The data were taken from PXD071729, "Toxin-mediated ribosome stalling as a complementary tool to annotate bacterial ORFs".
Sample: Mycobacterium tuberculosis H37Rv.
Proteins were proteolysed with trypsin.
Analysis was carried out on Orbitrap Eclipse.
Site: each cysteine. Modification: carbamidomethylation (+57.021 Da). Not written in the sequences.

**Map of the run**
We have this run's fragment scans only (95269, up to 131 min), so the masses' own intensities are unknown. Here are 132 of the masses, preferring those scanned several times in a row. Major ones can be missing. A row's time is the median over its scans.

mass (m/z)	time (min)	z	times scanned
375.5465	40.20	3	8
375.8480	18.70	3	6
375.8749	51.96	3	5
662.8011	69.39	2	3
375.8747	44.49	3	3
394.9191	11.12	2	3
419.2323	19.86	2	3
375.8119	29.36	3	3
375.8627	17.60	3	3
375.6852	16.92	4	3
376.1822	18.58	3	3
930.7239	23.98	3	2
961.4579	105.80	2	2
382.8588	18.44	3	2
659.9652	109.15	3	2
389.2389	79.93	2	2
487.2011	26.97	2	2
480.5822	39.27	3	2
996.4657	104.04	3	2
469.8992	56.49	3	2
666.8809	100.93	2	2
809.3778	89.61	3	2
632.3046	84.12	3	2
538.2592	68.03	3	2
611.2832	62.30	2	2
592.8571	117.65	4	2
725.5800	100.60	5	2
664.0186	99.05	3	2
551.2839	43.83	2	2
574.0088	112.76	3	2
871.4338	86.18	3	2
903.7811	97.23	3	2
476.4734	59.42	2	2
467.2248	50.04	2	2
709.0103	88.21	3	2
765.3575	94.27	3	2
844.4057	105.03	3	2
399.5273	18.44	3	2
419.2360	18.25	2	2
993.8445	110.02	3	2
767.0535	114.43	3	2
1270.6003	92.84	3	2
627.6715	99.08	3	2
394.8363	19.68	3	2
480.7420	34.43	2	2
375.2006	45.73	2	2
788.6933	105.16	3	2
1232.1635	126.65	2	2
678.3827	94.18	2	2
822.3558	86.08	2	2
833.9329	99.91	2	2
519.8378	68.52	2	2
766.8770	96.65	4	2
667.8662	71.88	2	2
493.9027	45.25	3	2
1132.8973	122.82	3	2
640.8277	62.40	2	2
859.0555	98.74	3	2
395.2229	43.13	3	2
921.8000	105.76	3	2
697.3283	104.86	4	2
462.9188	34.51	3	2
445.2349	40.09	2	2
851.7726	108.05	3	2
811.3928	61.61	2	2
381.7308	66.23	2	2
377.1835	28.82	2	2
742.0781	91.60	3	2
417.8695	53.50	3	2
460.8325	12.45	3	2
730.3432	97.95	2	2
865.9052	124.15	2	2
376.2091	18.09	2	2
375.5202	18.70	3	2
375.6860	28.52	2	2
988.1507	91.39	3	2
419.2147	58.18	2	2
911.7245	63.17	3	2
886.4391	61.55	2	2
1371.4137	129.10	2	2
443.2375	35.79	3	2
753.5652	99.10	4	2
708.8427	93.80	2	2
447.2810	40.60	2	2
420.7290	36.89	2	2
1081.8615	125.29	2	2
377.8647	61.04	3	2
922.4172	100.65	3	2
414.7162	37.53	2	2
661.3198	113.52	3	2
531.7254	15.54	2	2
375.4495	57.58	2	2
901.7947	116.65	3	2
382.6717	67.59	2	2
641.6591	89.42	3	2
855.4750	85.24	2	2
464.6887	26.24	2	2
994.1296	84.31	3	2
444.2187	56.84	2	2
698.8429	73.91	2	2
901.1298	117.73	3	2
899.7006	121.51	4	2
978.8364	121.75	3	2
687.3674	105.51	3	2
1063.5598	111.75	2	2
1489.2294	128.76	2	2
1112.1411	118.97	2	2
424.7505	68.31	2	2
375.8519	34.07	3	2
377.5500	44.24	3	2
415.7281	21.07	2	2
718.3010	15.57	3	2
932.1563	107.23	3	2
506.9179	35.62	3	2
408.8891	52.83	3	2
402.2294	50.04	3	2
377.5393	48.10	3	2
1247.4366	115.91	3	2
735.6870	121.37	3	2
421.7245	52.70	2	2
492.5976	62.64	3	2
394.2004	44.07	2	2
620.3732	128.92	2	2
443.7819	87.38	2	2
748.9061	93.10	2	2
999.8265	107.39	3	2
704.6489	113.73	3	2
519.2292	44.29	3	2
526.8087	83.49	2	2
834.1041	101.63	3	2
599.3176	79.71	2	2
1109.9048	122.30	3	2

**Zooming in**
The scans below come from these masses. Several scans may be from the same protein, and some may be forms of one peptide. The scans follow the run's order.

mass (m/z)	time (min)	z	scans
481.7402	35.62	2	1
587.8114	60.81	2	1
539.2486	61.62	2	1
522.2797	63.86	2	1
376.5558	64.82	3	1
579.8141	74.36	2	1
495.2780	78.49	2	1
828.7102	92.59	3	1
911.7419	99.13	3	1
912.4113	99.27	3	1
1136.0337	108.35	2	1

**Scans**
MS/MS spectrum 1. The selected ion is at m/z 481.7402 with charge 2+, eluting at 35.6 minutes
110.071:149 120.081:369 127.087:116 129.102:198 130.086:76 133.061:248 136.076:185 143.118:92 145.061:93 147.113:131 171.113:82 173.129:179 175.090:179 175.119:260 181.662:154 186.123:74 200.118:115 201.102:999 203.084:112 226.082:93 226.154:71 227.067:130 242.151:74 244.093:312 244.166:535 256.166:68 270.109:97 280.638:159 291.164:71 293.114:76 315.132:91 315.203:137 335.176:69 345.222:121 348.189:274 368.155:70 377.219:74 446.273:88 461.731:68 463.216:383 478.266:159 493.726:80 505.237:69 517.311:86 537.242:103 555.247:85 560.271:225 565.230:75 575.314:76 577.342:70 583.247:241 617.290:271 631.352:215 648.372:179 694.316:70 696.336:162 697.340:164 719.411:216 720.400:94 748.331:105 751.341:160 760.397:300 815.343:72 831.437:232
Leading candidate: MAENATGLR
P(correct): 0.99
Close rivals: n/a
Ion assignments:
110.071 149 ?
120.081 369 ?
127.087 116 ?
129.102 198 ?
130.086 76 ?
133.061 248 ?
136.076 185 ?
143.118 92 ?
145.061 93 ?
147.113 131 ?
171.113 82 ?
173.129 179 ?
175.090 179 a(2)
175.119 260 y(1)
181.662 154 ?
186.123 74 ?
200.118 115 ?
201.102 999 ?
203.084 112 b(2)
226.082 93 ?
226.154 71 ?
227.067 130 ?
242.151 74 ?
244.093 312 ?
244.166 535 ?
256.166 68 ?
270.109 97 ?
280.638 159 ?
291.164 71 ?
293.114 76 ?
315.132 91 ?
315.203 137 ?
335.176 69 ?
345.222 121 y(3)
348.189 274 ?
368.155 70 ?
377.219 74 ?
446.273 88 y(4)
461.731 68 ?
463.216 383 ?
478.266 159 ?
493.726 80 ?
505.237 69 ?
517.311 86 y(5)
537.242 103 ?
555.247 85 ?
560.271 225 ?
565.230 75 ?
575.314 76 ?
577.342 70 ?
583.247 241 ?
617.290 271 ?
631.352 215 y(6)
648.372 179 ?
694.316 70 ?
696.336 162 ?
697.340 164 ?
719.411 216 ?
720.400 94 ?
748.331 105 ?
751.341 160 ?
760.397 300 y(7)
815.343 72 ?
831.437 232 y(8)

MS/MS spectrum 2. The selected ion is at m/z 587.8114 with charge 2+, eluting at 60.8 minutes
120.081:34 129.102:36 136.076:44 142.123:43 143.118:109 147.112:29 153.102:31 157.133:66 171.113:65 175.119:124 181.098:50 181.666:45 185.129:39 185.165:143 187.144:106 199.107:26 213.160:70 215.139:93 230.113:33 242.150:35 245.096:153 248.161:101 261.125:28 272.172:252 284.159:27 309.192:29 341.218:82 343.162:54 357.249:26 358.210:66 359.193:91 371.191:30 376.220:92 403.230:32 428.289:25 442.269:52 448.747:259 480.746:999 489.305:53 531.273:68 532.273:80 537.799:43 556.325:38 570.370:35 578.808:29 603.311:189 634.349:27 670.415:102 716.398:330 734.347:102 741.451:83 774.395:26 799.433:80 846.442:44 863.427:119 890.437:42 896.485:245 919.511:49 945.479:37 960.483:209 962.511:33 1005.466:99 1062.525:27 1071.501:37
Leading candidate: ITPM(ox)LAEVER
P(correct): 0.99
Close rivals: n/a
Ion assignments:
120.081 34 ?
129.102 36 ?
136.076 44 ?
142.123 43 ?
143.118 109 ?
147.112 29 ?
153.102 31 ?
157.133 66 int LA-CO
171.113 65 int TP-CO
175.119 124 y(1)
181.098 50 int TP-H2O
181.666 45 ?
185.129 39 int LA
185.165 143 ?
187.144 106 a(2)
199.107 26 int TP
213.160 70 ?
215.139 93 b(2)
230.113 33 ?
242.150 35 ?
245.096 153 int PM(ox)
248.161 101 ?
261.125 28 int M(ox)L
272.172 252 ?
284.159 27 ?
309.192 29 ?
341.218 82 ?
343.162 54 ?
357.249 26 ?
358.210 66 ?
359.193 91 ?
371.191 30 ?
376.220 92 ?
403.230 32 y(3)
428.289 25 ?
442.269 52 ?
448.747 259 y(8)-CH4SO++
480.746 999 y(8)++
489.305 53 ?
531.273 68 y(9)++
532.273 80 y(4)
537.799 43 ?
556.325 38 ?
570.370 35 ?
578.808 29 precursor-H2O++
603.311 189 y(5)
634.349 27 ?
670.415 102 ?
716.398 330 y(6)
734.347 102 ?
741.451 83 ?
774.395 26 ?
799.433 80 y(7)-CH4SO
846.442 44 ?
863.427 119 y(7)
890.437 42 ?
896.485 245 y(8)-CH4SO
919.511 49 ?
945.479 37 ?
960.483 209 y(8)
962.511 33 ?
1005.466 99 ?
1062.525 27 ?
1071.501 37 ?

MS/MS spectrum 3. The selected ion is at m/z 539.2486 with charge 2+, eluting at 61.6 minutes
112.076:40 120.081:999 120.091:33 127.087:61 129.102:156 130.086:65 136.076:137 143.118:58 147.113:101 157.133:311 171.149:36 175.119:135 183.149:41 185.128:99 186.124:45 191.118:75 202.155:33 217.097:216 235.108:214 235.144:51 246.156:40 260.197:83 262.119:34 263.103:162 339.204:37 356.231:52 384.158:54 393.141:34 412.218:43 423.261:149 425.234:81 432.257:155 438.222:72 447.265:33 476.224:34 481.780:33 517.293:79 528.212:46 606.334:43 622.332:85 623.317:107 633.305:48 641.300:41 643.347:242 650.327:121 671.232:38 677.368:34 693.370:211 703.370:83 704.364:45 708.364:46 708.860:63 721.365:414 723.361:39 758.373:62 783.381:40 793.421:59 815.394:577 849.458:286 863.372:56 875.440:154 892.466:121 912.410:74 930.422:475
Leading candidate: FDGDGYYLK
P(correct): 0.99
Close rivals: n/a
Ion assignments:
112.076 40 ?
120.081 999 immonium F
120.091 33 ?
127.087 61 ?
129.102 156 y(1)-H2O
130.086 65 y(1)-NH3
136.076 137 immonium Y
143.118 58 ?
147.113 101 y(1)
157.133 311 ?
171.149 36 ?
175.119 135 ?
183.149 41 ?
185.128 99 ?
186.124 45 ?
191.118 75 ?
202.155 33 ?
217.097 216 ?
235.108 214 a(2)
235.144 51 ?
246.156 40 ?
260.197 83 y(2)
262.119 34 ?
263.103 162 b(2)
339.204 37 ?
356.231 52 ?
384.158 54 int GYY
393.141 34 int GDGY
412.218 43 ?
423.261 149 y(3)
425.234 81 ?
432.257 155 ?
438.222 72 ?
447.265 33 ?
476.224 34 ?
481.780 33 ?
517.293 79 ?
528.212 46 ?
606.334 43 ?
622.332 85 ?
623.317 107 ?
633.305 48 ?
641.300 41 ?
643.347 242 y(5)
650.327 121 ?
671.232 38 ?
677.368 34 ?
693.370 211 ?
703.370 83 ?
704.364 45 ?
708.364 46 ?
708.860 63 ?
721.365 414 ?
723.361 39 ?
758.373 62 y(6)
783.381 40 ?
793.421 59 ?
815.394 577 y(7)
849.458 286 ?
863.372 56 ?
875.440 154 ?
892.466 121 ?
912.410 74 y(8)-H2O
930.422 475 y(8)

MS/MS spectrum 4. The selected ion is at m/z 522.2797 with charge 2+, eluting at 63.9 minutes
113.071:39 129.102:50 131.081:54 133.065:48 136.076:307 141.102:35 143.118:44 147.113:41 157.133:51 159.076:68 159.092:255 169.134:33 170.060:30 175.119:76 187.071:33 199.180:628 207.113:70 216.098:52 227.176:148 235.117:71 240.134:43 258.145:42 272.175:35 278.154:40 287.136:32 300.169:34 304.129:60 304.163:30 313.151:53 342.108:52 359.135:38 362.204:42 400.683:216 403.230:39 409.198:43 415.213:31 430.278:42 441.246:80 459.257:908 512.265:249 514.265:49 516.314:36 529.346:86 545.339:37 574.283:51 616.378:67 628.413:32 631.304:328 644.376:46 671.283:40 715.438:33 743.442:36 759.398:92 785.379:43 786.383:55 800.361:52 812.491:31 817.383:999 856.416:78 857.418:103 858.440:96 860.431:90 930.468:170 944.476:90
Leading candidate: ILWGDPSQK
P(correct): 0.99
Close rivals: n/a
Ion assignments:
113.071 39 ?
129.102 50 y(1)-H2O
131.081 54 ?
133.065 48 ?
136.076 307 ?
141.102 35 ?
143.118 44 ?
147.113 41 y(1)
157.133 51 ?
159.076 68 ?
159.092 255 immonium W
169.134 33 ?
170.060 30 ?
175.119 76 ?
187.071 33 ?
199.180 628 a(2)
207.113 70 ?
216.098 52 int SQ
227.176 148 b(2)
235.117 71 ?
240.134 43 ?
258.145 42 y(2)-NH3
272.175 35 int LW-CO
278.154 40 ?
287.136 32 ?
300.169 34 int LW
304.129 60 ?
304.163 30 ?
313.151 53 int PSQ
342.108 52 ?
359.135 38 int WGD
362.204 42 y(3)
400.683 216 y(7)-NH3++
403.230 39 ?
409.198 43 y(7)++
415.213 31 ?
430.278 42 ?
441.246 80 y(4)-H2O
459.257 908 y(4)
512.265 249 ?
514.265 49 ?
516.314 36 ?
529.346 86 ?
545.339 37 ?
574.283 51 y(5)
616.378 67 ?
628.413 32 ?
631.304 328 y(6)
644.376 46 ?
671.283 40 ?
715.438 33 ?
743.442 36 ?
759.398 92 ?
785.379 43 ?
786.383 55 ?
800.361 52 y(7)-NH3
812.491 31 ?
817.383 999 y(7)
856.416 78 ?
857.418 103 ?
858.440 96 ?
860.431 90 ?
930.468 170 y(8)
944.476 90 ?
Another precursor seems to contribute: GTYAVSQACIPHMK/3 at m/z 521.59, with 159.076 b(2), 278.154 y(2), 415.213 y(3), 512.265 y(4), 785.379 y(6), 856.416 y(7)

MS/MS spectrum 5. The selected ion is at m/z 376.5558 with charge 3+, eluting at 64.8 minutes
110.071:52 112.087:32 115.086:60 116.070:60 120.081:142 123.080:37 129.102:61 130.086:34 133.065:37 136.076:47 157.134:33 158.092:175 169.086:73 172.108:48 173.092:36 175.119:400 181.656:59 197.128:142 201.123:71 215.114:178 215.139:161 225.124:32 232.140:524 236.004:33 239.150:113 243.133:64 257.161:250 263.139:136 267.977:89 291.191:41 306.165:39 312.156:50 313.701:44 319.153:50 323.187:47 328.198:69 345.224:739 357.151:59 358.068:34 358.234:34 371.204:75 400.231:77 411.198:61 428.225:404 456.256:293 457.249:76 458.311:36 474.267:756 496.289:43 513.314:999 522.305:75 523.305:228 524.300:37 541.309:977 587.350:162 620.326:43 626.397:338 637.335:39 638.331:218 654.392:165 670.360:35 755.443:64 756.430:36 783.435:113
Leading candidate: VRDGLLEIGR
P(correct): 0.99
Close rivals: n/a
Ion assignments:
110.071 52 ?
112.087 32 immonium R-NH3
115.086 60 ?
116.070 60 ?
120.081 142 b(2)-NH3++
123.080 37 ?
129.102 61 ?
130.086 34 ?
133.065 37 ?
136.076 47 ?
157.134 33 ?
158.092 175 y(1)-NH3
169.086 73 ?
172.108 48 ?
173.092 36 ?
175.119 400 y(1)
181.656 59 ?
197.128 142 ?
201.123 71 ?
215.114 178 y(2)-NH3
215.139 161 int LE-CO
225.124 32 int LE-H2O
232.140 524 y(2)
236.004 33 ?
239.150 113 b(2)-NH3
243.133 64 int LE
257.161 250 ?
263.139 136 ?
267.977 89 ?
291.191 41 ?
306.165 39 ?
312.156 50 ?
313.701 44 ?
319.153 50 ?
323.187 47 ?
328.198 69 y(3)-NH3
345.224 739 y(3)
357.151 59 ?
358.068 34 ?
358.234 34 ?
371.204 75 b(3)
400.231 77 a(4)
411.198 61 b(4)-NH3
428.225 404 b(4)
456.256 293 y(4)-H2O
457.249 76 ?
458.311 36 ?
474.267 756 y(4)
496.289 43 ?
513.314 999 a(5)
522.305 75 ?
523.305 228 ?
524.300 37 ?
541.309 977 b(5)
587.350 162 y(5)
620.326 43 ?
626.397 338 a(6)
637.335 39 ?
638.331 218 ?
654.392 165 b(6)
670.360 35 ?
755.443 64 a(7)
756.430 36 ?
783.435 113 b(7)

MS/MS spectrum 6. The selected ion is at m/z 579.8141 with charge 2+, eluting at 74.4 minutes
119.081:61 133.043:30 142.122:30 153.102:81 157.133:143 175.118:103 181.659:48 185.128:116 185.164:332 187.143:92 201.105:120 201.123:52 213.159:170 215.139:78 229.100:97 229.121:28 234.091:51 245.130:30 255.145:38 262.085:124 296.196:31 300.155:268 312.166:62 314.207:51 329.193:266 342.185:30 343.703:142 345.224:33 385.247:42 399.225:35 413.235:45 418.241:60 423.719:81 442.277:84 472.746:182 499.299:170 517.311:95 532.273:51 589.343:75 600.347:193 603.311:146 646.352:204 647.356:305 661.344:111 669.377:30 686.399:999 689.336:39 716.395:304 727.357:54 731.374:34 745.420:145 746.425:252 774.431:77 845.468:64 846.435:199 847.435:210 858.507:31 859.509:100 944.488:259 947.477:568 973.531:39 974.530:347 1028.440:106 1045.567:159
Compared with scan 2, this peptide measures about 15.99 Da lighter. Shared peaks include scan 2's b(2), y(1), y(4), y(5) and y(6). Shifted by that mass, divided by the ion's charge: scan 2's y(7) to 847.435, y(8) to 944.488, y(8)++ to 472.746.
Leading candidate: ITPMLAEVER
P(correct): 0.99
Close rivals: n/a
Ion assignments:
119.081 61 ?
133.043 30 ?
142.122 30 ?
153.102 81 ?
157.133 143 ?
175.118 103 y(1)
181.659 48 ?
185.128 116 ?
185.164 332 ?
187.143 92 a(2)
201.105 120 ?
201.123 52 ?
213.159 170 ?
215.139 78 b(2)
229.100 97 ?
229.121 28 ?
234.091 51 ?
245.130 30 ?
255.145 38 ?
262.085 124 ?
296.196 31 ?
300.155 268 ?
312.166 62 ?
314.207 51 ?
329.193 266 ?
342.185 30 ?
343.703 142 ?
345.224 33 ?
385.247 42 ?
399.225 35 ?
413.235 45 ?
418.241 60 ?
423.719 81 ?
442.277 84 ?
472.746 182 y(8)++
499.299 170 ?
517.311 95 ?
532.273 51 y(4)
589.343 75 ?
600.347 193 ?
603.311 146 y(5)
646.352 204 ?
647.356 305 ?
661.344 111 ?
669.377 30 ?
686.399 999 ?
689.336 39 ?
716.395 304 y(6)
727.357 54 ?
731.374 34 ?
745.420 145 ?
746.425 252 ?
774.431 77 ?
845.468 64 ?
846.435 199 ?
847.435 210 y(7)
858.507 31 ?
859.509 100 ?
944.488 259 y(8)
947.477 568 ?
973.531 39 ?
974.530 347 ?
1028.440 106 ?
1045.567 159 ?
Another precursor seems to contribute: IADLVEVAATR/2 at m/z 579.33, with 185.128 b(2), 300.155 b(3), 418.241 y(4), 517.311 y(5), 646.352 y(6), 745.420 y(7), 858.507 y(8), 973.531 y(9)

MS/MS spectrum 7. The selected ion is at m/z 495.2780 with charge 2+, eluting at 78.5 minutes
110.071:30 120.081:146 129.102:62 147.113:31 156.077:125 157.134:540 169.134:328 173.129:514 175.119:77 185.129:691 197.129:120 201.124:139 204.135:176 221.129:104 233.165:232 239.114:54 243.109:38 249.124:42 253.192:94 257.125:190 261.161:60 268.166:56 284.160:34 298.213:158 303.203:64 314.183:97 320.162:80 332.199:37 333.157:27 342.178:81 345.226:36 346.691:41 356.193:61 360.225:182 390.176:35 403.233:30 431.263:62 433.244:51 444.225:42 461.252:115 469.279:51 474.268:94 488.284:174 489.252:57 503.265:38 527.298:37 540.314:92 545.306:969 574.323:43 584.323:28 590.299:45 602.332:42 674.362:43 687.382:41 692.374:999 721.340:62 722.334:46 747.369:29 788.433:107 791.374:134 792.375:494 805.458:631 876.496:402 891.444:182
Leading candidate: ALLCVQTGK
P(correct): 0.40
Close rivals: n/a
Ion assignments:
110.071 30 ?
120.081 146 ?
129.102 62 y(1)-H2O
147.113 31 y(1)
156.077 125 ?
157.134 540 a(2)
169.134 328 ?
173.129 514 ?
175.119 77 ?
185.129 691 b(2)
197.129 120 ?
201.124 139 ?
204.135 176 y(2)
221.129 104 ?
233.165 232 ?
239.114 54 ?
243.109 38 ?
249.124 42 ?
253.192 94 ?
257.125 190 ?
261.161 60 ?
268.166 56 ?
284.160 34 ?
298.213 158 b(3)
303.203 64 ?
314.183 97 ?
320.162 80 ?
332.199 37 ?
333.157 27 ?
342.178 81 ?
345.226 36 ?
346.691 41 ?
356.193 61 ?
360.225 182 ?
390.176 35 ?
403.233 30 ?
431.263 62 ?
433.244 51 y(4)
444.225 42 ?
461.252 115 ?
469.279 51 ?
474.268 94 ?
488.284 174 ?
489.252 57 ?
503.265 38 ?
527.298 37 ?
540.314 92 ?
545.306 969 ?
574.323 43 ?
584.323 28 ?
590.299 45 ?
602.332 42 ?
674.362 43 ?
687.382 41 ?
692.374 999 ?
721.340 62 ?
722.334 46 ?
747.369 29 ?
788.433 107 ?
791.374 134 ?
792.375 494 ?
805.458 631 ?
876.496 402 ?
891.444 182 ?

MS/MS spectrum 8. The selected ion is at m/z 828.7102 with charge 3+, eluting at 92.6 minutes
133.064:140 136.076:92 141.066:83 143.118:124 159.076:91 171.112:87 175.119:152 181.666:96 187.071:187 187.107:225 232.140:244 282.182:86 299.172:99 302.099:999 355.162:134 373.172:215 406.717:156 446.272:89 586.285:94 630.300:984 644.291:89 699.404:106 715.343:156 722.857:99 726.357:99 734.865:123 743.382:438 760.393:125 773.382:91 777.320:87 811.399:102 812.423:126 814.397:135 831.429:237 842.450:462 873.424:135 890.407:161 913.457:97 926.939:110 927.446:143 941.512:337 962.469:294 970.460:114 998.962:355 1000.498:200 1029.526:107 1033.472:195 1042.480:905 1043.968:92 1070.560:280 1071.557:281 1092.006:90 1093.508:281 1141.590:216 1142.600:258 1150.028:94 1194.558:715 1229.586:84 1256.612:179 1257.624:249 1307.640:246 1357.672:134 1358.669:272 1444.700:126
Compared with scan 1, this peptide measures about 1521.64 Da heavier. Recurring here: scan 1's y(1), y(4), y(7) and y(8).
Leading candidate: ADDVSGSGSYTHLTMMAENATGLR
P(correct): 0.99
Close rivals: n/a
Ion assignments:
133.064 140 ?
136.076 92 immonium Y
141.066 83 ?
143.118 124 ?
159.076 91 a(2)
171.112 87 ?
175.119 152 y(1)
181.666 96 ?
187.071 187 b(2)
187.107 225 int VS
232.140 244 ?
282.182 86 ?
299.172 99 ?
302.099 999 b(3)
355.162 134 ?
373.172 215 ?
406.717 156 ?
446.272 89 y(4)
586.285 94 ?
630.300 984 ?
644.291 89 ?
699.404 106 ?
715.343 156 ?
722.857 99 y(13)++
726.357 99 ?
734.865 123 ?
743.382 438 ?
760.393 125 y(7)
773.382 91 y(14)++
777.320 87 ?
811.399 102 ?
812.423 126 ?
814.397 135 y(8)-NH3
831.429 237 y(8)
842.450 462 ?
873.424 135 ?
890.407 161 ?
913.457 97 ?
926.939 110 y(17)++
927.446 143 y(17)++ iso1
941.512 337 ?
962.469 294 y(9)
970.460 114 y(18)++
998.962 355 y(19)++
1000.498 200 ?
1029.526 107 ?
1033.472 195 y(20)-H2O++
1042.480 905 y(20)++
1043.968 92 ?
1070.560 280 ?
1071.557 281 ?
1092.006 90 y(21)++
1093.508 281 y(10)
1141.590 216 ?
1142.600 258 ?
1150.028 94 ?
1194.558 715 y(11)
1229.586 84 ?
1256.612 179 ?
1257.624 249 ?
1307.640 246 y(12)
1357.672 134 ?
1358.669 272 ?
1444.700 126 y(13)
Another precursor seems to contribute: AVQTDAEVVLPWDGR/2 at m/z 828.42, with 171.112 b(2), 232.140 y(2), 299.172 b(3), 586.285 b(6), 630.300 y(5), 743.382 y(6), 842.450 y(7), 913.457 b(9), 1070.560 y(9), 1357.672 y(12)

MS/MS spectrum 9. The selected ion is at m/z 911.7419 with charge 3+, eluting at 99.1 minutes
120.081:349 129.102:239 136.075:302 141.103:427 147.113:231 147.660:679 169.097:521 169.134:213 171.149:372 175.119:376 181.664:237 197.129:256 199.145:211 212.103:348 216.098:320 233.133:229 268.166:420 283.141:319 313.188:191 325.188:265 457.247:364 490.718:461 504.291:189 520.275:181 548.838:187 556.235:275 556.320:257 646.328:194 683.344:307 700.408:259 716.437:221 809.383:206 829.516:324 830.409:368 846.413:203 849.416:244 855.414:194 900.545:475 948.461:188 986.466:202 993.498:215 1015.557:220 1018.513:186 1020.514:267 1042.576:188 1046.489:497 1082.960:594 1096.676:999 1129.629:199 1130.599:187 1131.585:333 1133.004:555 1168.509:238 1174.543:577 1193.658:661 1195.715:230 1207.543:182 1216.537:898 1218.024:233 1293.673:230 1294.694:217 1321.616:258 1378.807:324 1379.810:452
Leading candidate: LGMPAVGMTDHGNMFGASEFYNSATK
P(correct): 0.90
Close rivals: n/a
Ion assignments:
120.081 349 immonium F
129.102 239 y(1)-H2O
136.075 302 immonium Y
141.103 427 ?
147.113 231 y(1)
147.660 679 ?
169.097 521 ?
169.134 213 ?
171.149 372 ?
175.119 376 ?
181.664 237 ?
197.129 256 ?
199.145 211 ?
212.103 348 ?
216.098 320 int GAS
233.133 229 ?
268.166 420 int PAV
283.141 319 ?
313.188 191 ?
325.188 265 int PAVG
457.247 364 ?
490.718 461 ?
504.291 189 ?
520.275 181 y(5)
548.838 187 ?
556.235 275 ?
556.320 257 ?
646.328 194 ?
683.344 307 y(6)
700.408 259 ?
716.437 221 ?
809.383 206 ?
829.516 324 ?
830.409 368 y(7)
846.413 203 ?
849.416 244 ?
855.414 194 ?
900.545 475 ?
948.461 188 ?
986.466 202 ?
993.498 215 ?
1015.557 220 ?
1018.513 186 ?
1020.514 267 ?
1042.576 188 ?
1046.489 497 y(9)
1082.960 594 y(20)++
1096.676 999 ?
1129.629 199 ?
1130.599 187 ?
1131.585 333 ?
1133.004 555 ?
1168.509 238 ?
1174.543 577 y(11)
1193.658 661 ?
1195.715 230 ?
1207.543 182 y(23)-H2O++
1216.537 898 y(23)++
1218.024 233 ?
1293.673 230 ?
1294.694 217 ?
1321.616 258 y(12)
1378.807 324 ?
1379.810 452 ?

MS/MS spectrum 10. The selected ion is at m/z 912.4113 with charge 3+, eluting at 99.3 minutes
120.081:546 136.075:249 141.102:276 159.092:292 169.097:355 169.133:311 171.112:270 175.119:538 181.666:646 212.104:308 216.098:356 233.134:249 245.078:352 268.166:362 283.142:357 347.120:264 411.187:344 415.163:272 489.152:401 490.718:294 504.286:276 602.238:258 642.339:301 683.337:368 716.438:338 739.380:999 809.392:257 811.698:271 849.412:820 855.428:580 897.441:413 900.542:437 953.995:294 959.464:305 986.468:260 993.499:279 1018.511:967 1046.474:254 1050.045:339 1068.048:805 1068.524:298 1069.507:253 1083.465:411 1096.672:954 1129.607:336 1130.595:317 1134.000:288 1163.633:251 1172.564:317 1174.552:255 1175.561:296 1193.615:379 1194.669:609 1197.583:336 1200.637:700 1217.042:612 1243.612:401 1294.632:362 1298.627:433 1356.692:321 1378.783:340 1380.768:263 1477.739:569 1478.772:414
Leading candidate: LGMPAVGMTDHGNMFGASEFYNSATK isolated at M+2
P(correct): 0.50
Close rivals: LGMPAVGMTDHGN(deam)MFGASEFYNSATK isolated at M+1, probability 0.05
Deamidation and a 13C precursor both add about 1 Da.
Ion assignments (first sequence):
120.081 546 immonium F
136.075 249 immonium Y
141.102 276 ?
159.092 292 ?
169.097 355 ?
169.133 311 ?
171.112 270 b(2)
175.119 538 ?
181.666 646 ?
212.104 308 ?
216.098 356 ?
233.134 249 ?
245.078 352 ?
268.166 362 ?
283.142 357 ?
347.120 264 ?
411.187 344 ?
415.163 272 ?
489.152 401 ?
490.718 294 ?
504.286 276 ?
602.238 258 ?
642.339 301 ?
683.337 368 y(6)
716.438 338 ?
739.380 999 ?
809.392 257 ?
811.698 271 ?
849.412 820 ?
855.428 580 ?
897.441 413 ?
900.542 437 ?
953.995 294 ?
959.464 305 y(8)
986.468 260 ?
993.499 279 ?
1018.511 967 ?
1046.474 254 y(9)
1050.045 339 ?
1068.048 805 ?
1068.524 298 ?
1069.507 253 ?
1083.465 411 ?
1096.672 954 ?
1129.607 336 ?
1130.595 317 ?
1134.000 288 ?
1163.633 251 ?
1172.564 317 ?
1174.552 255 y(11)
1175.561 296 y(11) iso1
1193.615 379 ?
1194.669 609 ?
1197.583 336 ?
1200.637 700 ?
1217.042 612 ?
1243.612 401 ?
1294.632 362 ?
1298.627 433 ?
1356.692 321 ?
1378.783 340 ?
1380.768 263 ?
1477.739 569 ?
1478.772 414 ?

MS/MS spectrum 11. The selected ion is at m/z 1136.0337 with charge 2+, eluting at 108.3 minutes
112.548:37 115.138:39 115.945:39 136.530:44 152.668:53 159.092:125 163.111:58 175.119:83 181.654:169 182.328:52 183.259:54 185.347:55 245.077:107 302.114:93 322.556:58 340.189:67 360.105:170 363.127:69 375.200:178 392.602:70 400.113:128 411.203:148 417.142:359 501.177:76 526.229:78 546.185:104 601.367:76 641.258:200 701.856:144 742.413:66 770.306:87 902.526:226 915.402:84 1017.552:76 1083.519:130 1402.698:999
Leading candidate: (pyro)-QIWDDEVPGACDSTLLIAER
P(correct): 0.99
Close rivals: n/a
Ion assignments:
112.548 37 ?
115.138 39 ?
115.945 39 ?
136.530 44 ?
152.668 53 ?
159.092 125 immonium W
163.111 58 ?
175.119 83 y(1)
181.654 169 ?
182.328 52 ?
183.259 54 ?
185.347 55 ?
245.077 107 int DE
302.114 93 int WD
322.556 58 ?
340.189 67 ?
360.105 170 int DDE
363.127 69 ?
375.200 178 y(3)
392.602 70 ?
400.113 128 ?
411.203 148 b(3)
417.142 359 int WDD
501.177 76 int PGACD
526.229 78 b(4)
546.185 104 int WDDE
601.367 76 y(5)
641.258 200 b(5)
701.856 144 y(13)++
742.413 66 ?
770.306 87 b(6)
902.526 226 y(8)
915.402 84 ?
1017.552 76 y(9)
1083.519 130 ?
1402.698 999 y(13)

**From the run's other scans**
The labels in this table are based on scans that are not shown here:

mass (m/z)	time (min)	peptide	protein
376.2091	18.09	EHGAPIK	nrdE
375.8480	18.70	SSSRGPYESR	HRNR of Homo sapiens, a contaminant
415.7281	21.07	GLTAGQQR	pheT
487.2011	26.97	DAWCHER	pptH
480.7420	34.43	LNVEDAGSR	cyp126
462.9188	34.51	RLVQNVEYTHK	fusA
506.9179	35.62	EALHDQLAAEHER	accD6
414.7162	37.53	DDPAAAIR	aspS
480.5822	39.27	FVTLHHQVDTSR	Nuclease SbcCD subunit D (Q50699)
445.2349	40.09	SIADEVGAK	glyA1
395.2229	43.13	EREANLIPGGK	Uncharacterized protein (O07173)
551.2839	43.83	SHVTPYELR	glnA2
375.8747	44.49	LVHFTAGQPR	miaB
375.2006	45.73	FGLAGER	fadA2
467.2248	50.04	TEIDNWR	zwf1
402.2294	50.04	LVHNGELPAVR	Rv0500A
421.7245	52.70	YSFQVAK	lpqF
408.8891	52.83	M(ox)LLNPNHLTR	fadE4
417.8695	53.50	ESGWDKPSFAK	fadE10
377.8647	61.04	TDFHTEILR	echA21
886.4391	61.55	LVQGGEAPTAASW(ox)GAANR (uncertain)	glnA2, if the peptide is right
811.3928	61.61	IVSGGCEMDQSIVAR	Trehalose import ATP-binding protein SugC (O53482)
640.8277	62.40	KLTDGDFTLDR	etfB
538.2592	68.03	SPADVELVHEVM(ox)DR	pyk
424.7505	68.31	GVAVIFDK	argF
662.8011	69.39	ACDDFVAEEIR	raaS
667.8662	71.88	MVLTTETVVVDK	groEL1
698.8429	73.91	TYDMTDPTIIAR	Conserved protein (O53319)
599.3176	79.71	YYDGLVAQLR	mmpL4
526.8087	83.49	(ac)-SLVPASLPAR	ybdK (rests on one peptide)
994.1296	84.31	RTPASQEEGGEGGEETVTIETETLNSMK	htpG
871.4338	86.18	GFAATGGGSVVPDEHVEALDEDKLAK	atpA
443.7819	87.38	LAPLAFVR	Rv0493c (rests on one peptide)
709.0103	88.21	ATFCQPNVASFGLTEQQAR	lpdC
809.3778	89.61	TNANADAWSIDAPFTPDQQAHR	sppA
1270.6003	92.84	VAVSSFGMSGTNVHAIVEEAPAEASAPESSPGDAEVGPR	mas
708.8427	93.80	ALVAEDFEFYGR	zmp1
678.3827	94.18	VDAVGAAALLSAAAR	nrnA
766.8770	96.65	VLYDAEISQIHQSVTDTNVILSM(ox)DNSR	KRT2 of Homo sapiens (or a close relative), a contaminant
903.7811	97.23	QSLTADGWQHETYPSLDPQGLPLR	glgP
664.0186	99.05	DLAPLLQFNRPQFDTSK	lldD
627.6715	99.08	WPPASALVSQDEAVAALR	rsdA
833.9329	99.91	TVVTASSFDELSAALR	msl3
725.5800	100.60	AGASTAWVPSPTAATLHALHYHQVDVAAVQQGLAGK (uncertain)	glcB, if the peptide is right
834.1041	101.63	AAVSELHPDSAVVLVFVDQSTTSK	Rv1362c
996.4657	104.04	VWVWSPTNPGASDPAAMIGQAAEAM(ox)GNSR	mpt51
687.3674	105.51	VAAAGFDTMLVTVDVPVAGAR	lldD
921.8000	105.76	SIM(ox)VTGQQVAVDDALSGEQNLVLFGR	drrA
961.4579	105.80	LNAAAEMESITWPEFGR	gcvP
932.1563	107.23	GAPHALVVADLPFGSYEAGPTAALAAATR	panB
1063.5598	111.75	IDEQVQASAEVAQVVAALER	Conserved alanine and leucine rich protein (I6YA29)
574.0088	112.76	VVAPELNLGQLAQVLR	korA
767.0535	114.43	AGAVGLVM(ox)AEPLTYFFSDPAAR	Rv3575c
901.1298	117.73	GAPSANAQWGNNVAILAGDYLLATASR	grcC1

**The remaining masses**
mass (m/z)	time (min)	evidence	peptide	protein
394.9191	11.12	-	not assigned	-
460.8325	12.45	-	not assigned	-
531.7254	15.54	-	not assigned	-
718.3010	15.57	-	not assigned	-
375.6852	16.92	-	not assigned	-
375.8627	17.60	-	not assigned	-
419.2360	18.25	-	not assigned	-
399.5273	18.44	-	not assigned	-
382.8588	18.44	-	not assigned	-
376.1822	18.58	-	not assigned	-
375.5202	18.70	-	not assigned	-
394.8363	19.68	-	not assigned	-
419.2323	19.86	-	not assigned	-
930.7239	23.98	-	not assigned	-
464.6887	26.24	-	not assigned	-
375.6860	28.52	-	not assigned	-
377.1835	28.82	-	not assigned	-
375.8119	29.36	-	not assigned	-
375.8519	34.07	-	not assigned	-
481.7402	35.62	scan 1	MAENATGLR	dnaE1
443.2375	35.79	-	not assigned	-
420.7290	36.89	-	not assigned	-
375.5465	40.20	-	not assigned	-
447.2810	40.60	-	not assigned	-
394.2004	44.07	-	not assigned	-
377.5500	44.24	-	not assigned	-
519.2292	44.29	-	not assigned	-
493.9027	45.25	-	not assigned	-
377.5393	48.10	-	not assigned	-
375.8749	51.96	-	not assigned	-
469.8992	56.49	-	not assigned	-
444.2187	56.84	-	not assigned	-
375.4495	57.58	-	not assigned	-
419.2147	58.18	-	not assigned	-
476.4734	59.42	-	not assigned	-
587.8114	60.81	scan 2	ITPM(ox)LAEVER	dnaE1
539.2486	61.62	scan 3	FDGDGYYLK	dnaE1
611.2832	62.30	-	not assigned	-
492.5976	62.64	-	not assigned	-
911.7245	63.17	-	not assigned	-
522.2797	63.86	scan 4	ILWGDPSQK	dnaE1
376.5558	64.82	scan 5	VRDGLLEIGR	dnaE1
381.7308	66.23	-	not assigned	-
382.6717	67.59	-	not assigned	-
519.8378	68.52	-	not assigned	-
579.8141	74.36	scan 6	ITPMLAEVER	dnaE1
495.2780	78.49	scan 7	ALLCVQTGK (only a guess)	dnaE1, if the peptide is right
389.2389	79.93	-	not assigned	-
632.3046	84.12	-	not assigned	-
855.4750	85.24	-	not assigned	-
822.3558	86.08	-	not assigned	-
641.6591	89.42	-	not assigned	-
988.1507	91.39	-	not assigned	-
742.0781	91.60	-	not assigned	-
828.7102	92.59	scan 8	ADDVSGSGSYTHLTMMAENATGLR	dnaE1
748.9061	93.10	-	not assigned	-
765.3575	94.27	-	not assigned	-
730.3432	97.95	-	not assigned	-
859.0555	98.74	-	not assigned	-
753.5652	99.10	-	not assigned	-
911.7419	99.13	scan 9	LGMPAVGMTDHGNMFGASEFYNSATK	dnaE1
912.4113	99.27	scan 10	LGMPAVGMTDHGNMFGASEFYNSATK isolated at M+2 (uncertain)	dnaE1, if the peptide is right
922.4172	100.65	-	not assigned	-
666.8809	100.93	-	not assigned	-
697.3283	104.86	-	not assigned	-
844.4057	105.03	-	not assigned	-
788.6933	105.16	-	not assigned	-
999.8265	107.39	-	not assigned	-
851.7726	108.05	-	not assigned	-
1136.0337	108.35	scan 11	(pyro)-QIWDDEVPGACDSTLLIAER	dnaE1
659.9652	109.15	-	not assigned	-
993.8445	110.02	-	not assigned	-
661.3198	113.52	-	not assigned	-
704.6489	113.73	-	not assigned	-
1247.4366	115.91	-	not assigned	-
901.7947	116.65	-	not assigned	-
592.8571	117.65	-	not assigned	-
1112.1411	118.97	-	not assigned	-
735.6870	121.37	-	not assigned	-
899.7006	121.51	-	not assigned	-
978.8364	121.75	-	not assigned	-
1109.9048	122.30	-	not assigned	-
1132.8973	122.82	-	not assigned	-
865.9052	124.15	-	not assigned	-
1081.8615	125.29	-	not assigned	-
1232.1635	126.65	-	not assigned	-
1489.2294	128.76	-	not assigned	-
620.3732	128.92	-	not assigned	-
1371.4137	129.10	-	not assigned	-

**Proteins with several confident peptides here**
- Scans 1, 2, 3, 4, 5, 6, 8, 9 and 11: 8 peptides of DNA polymerase III subunit alpha (dnaE1, P9WNT7). These scans cover residues 28-63, 87-119, 206-215, 258-266 and 273-292 of its 1184 residues. Scans 7 and 10 may belong here too.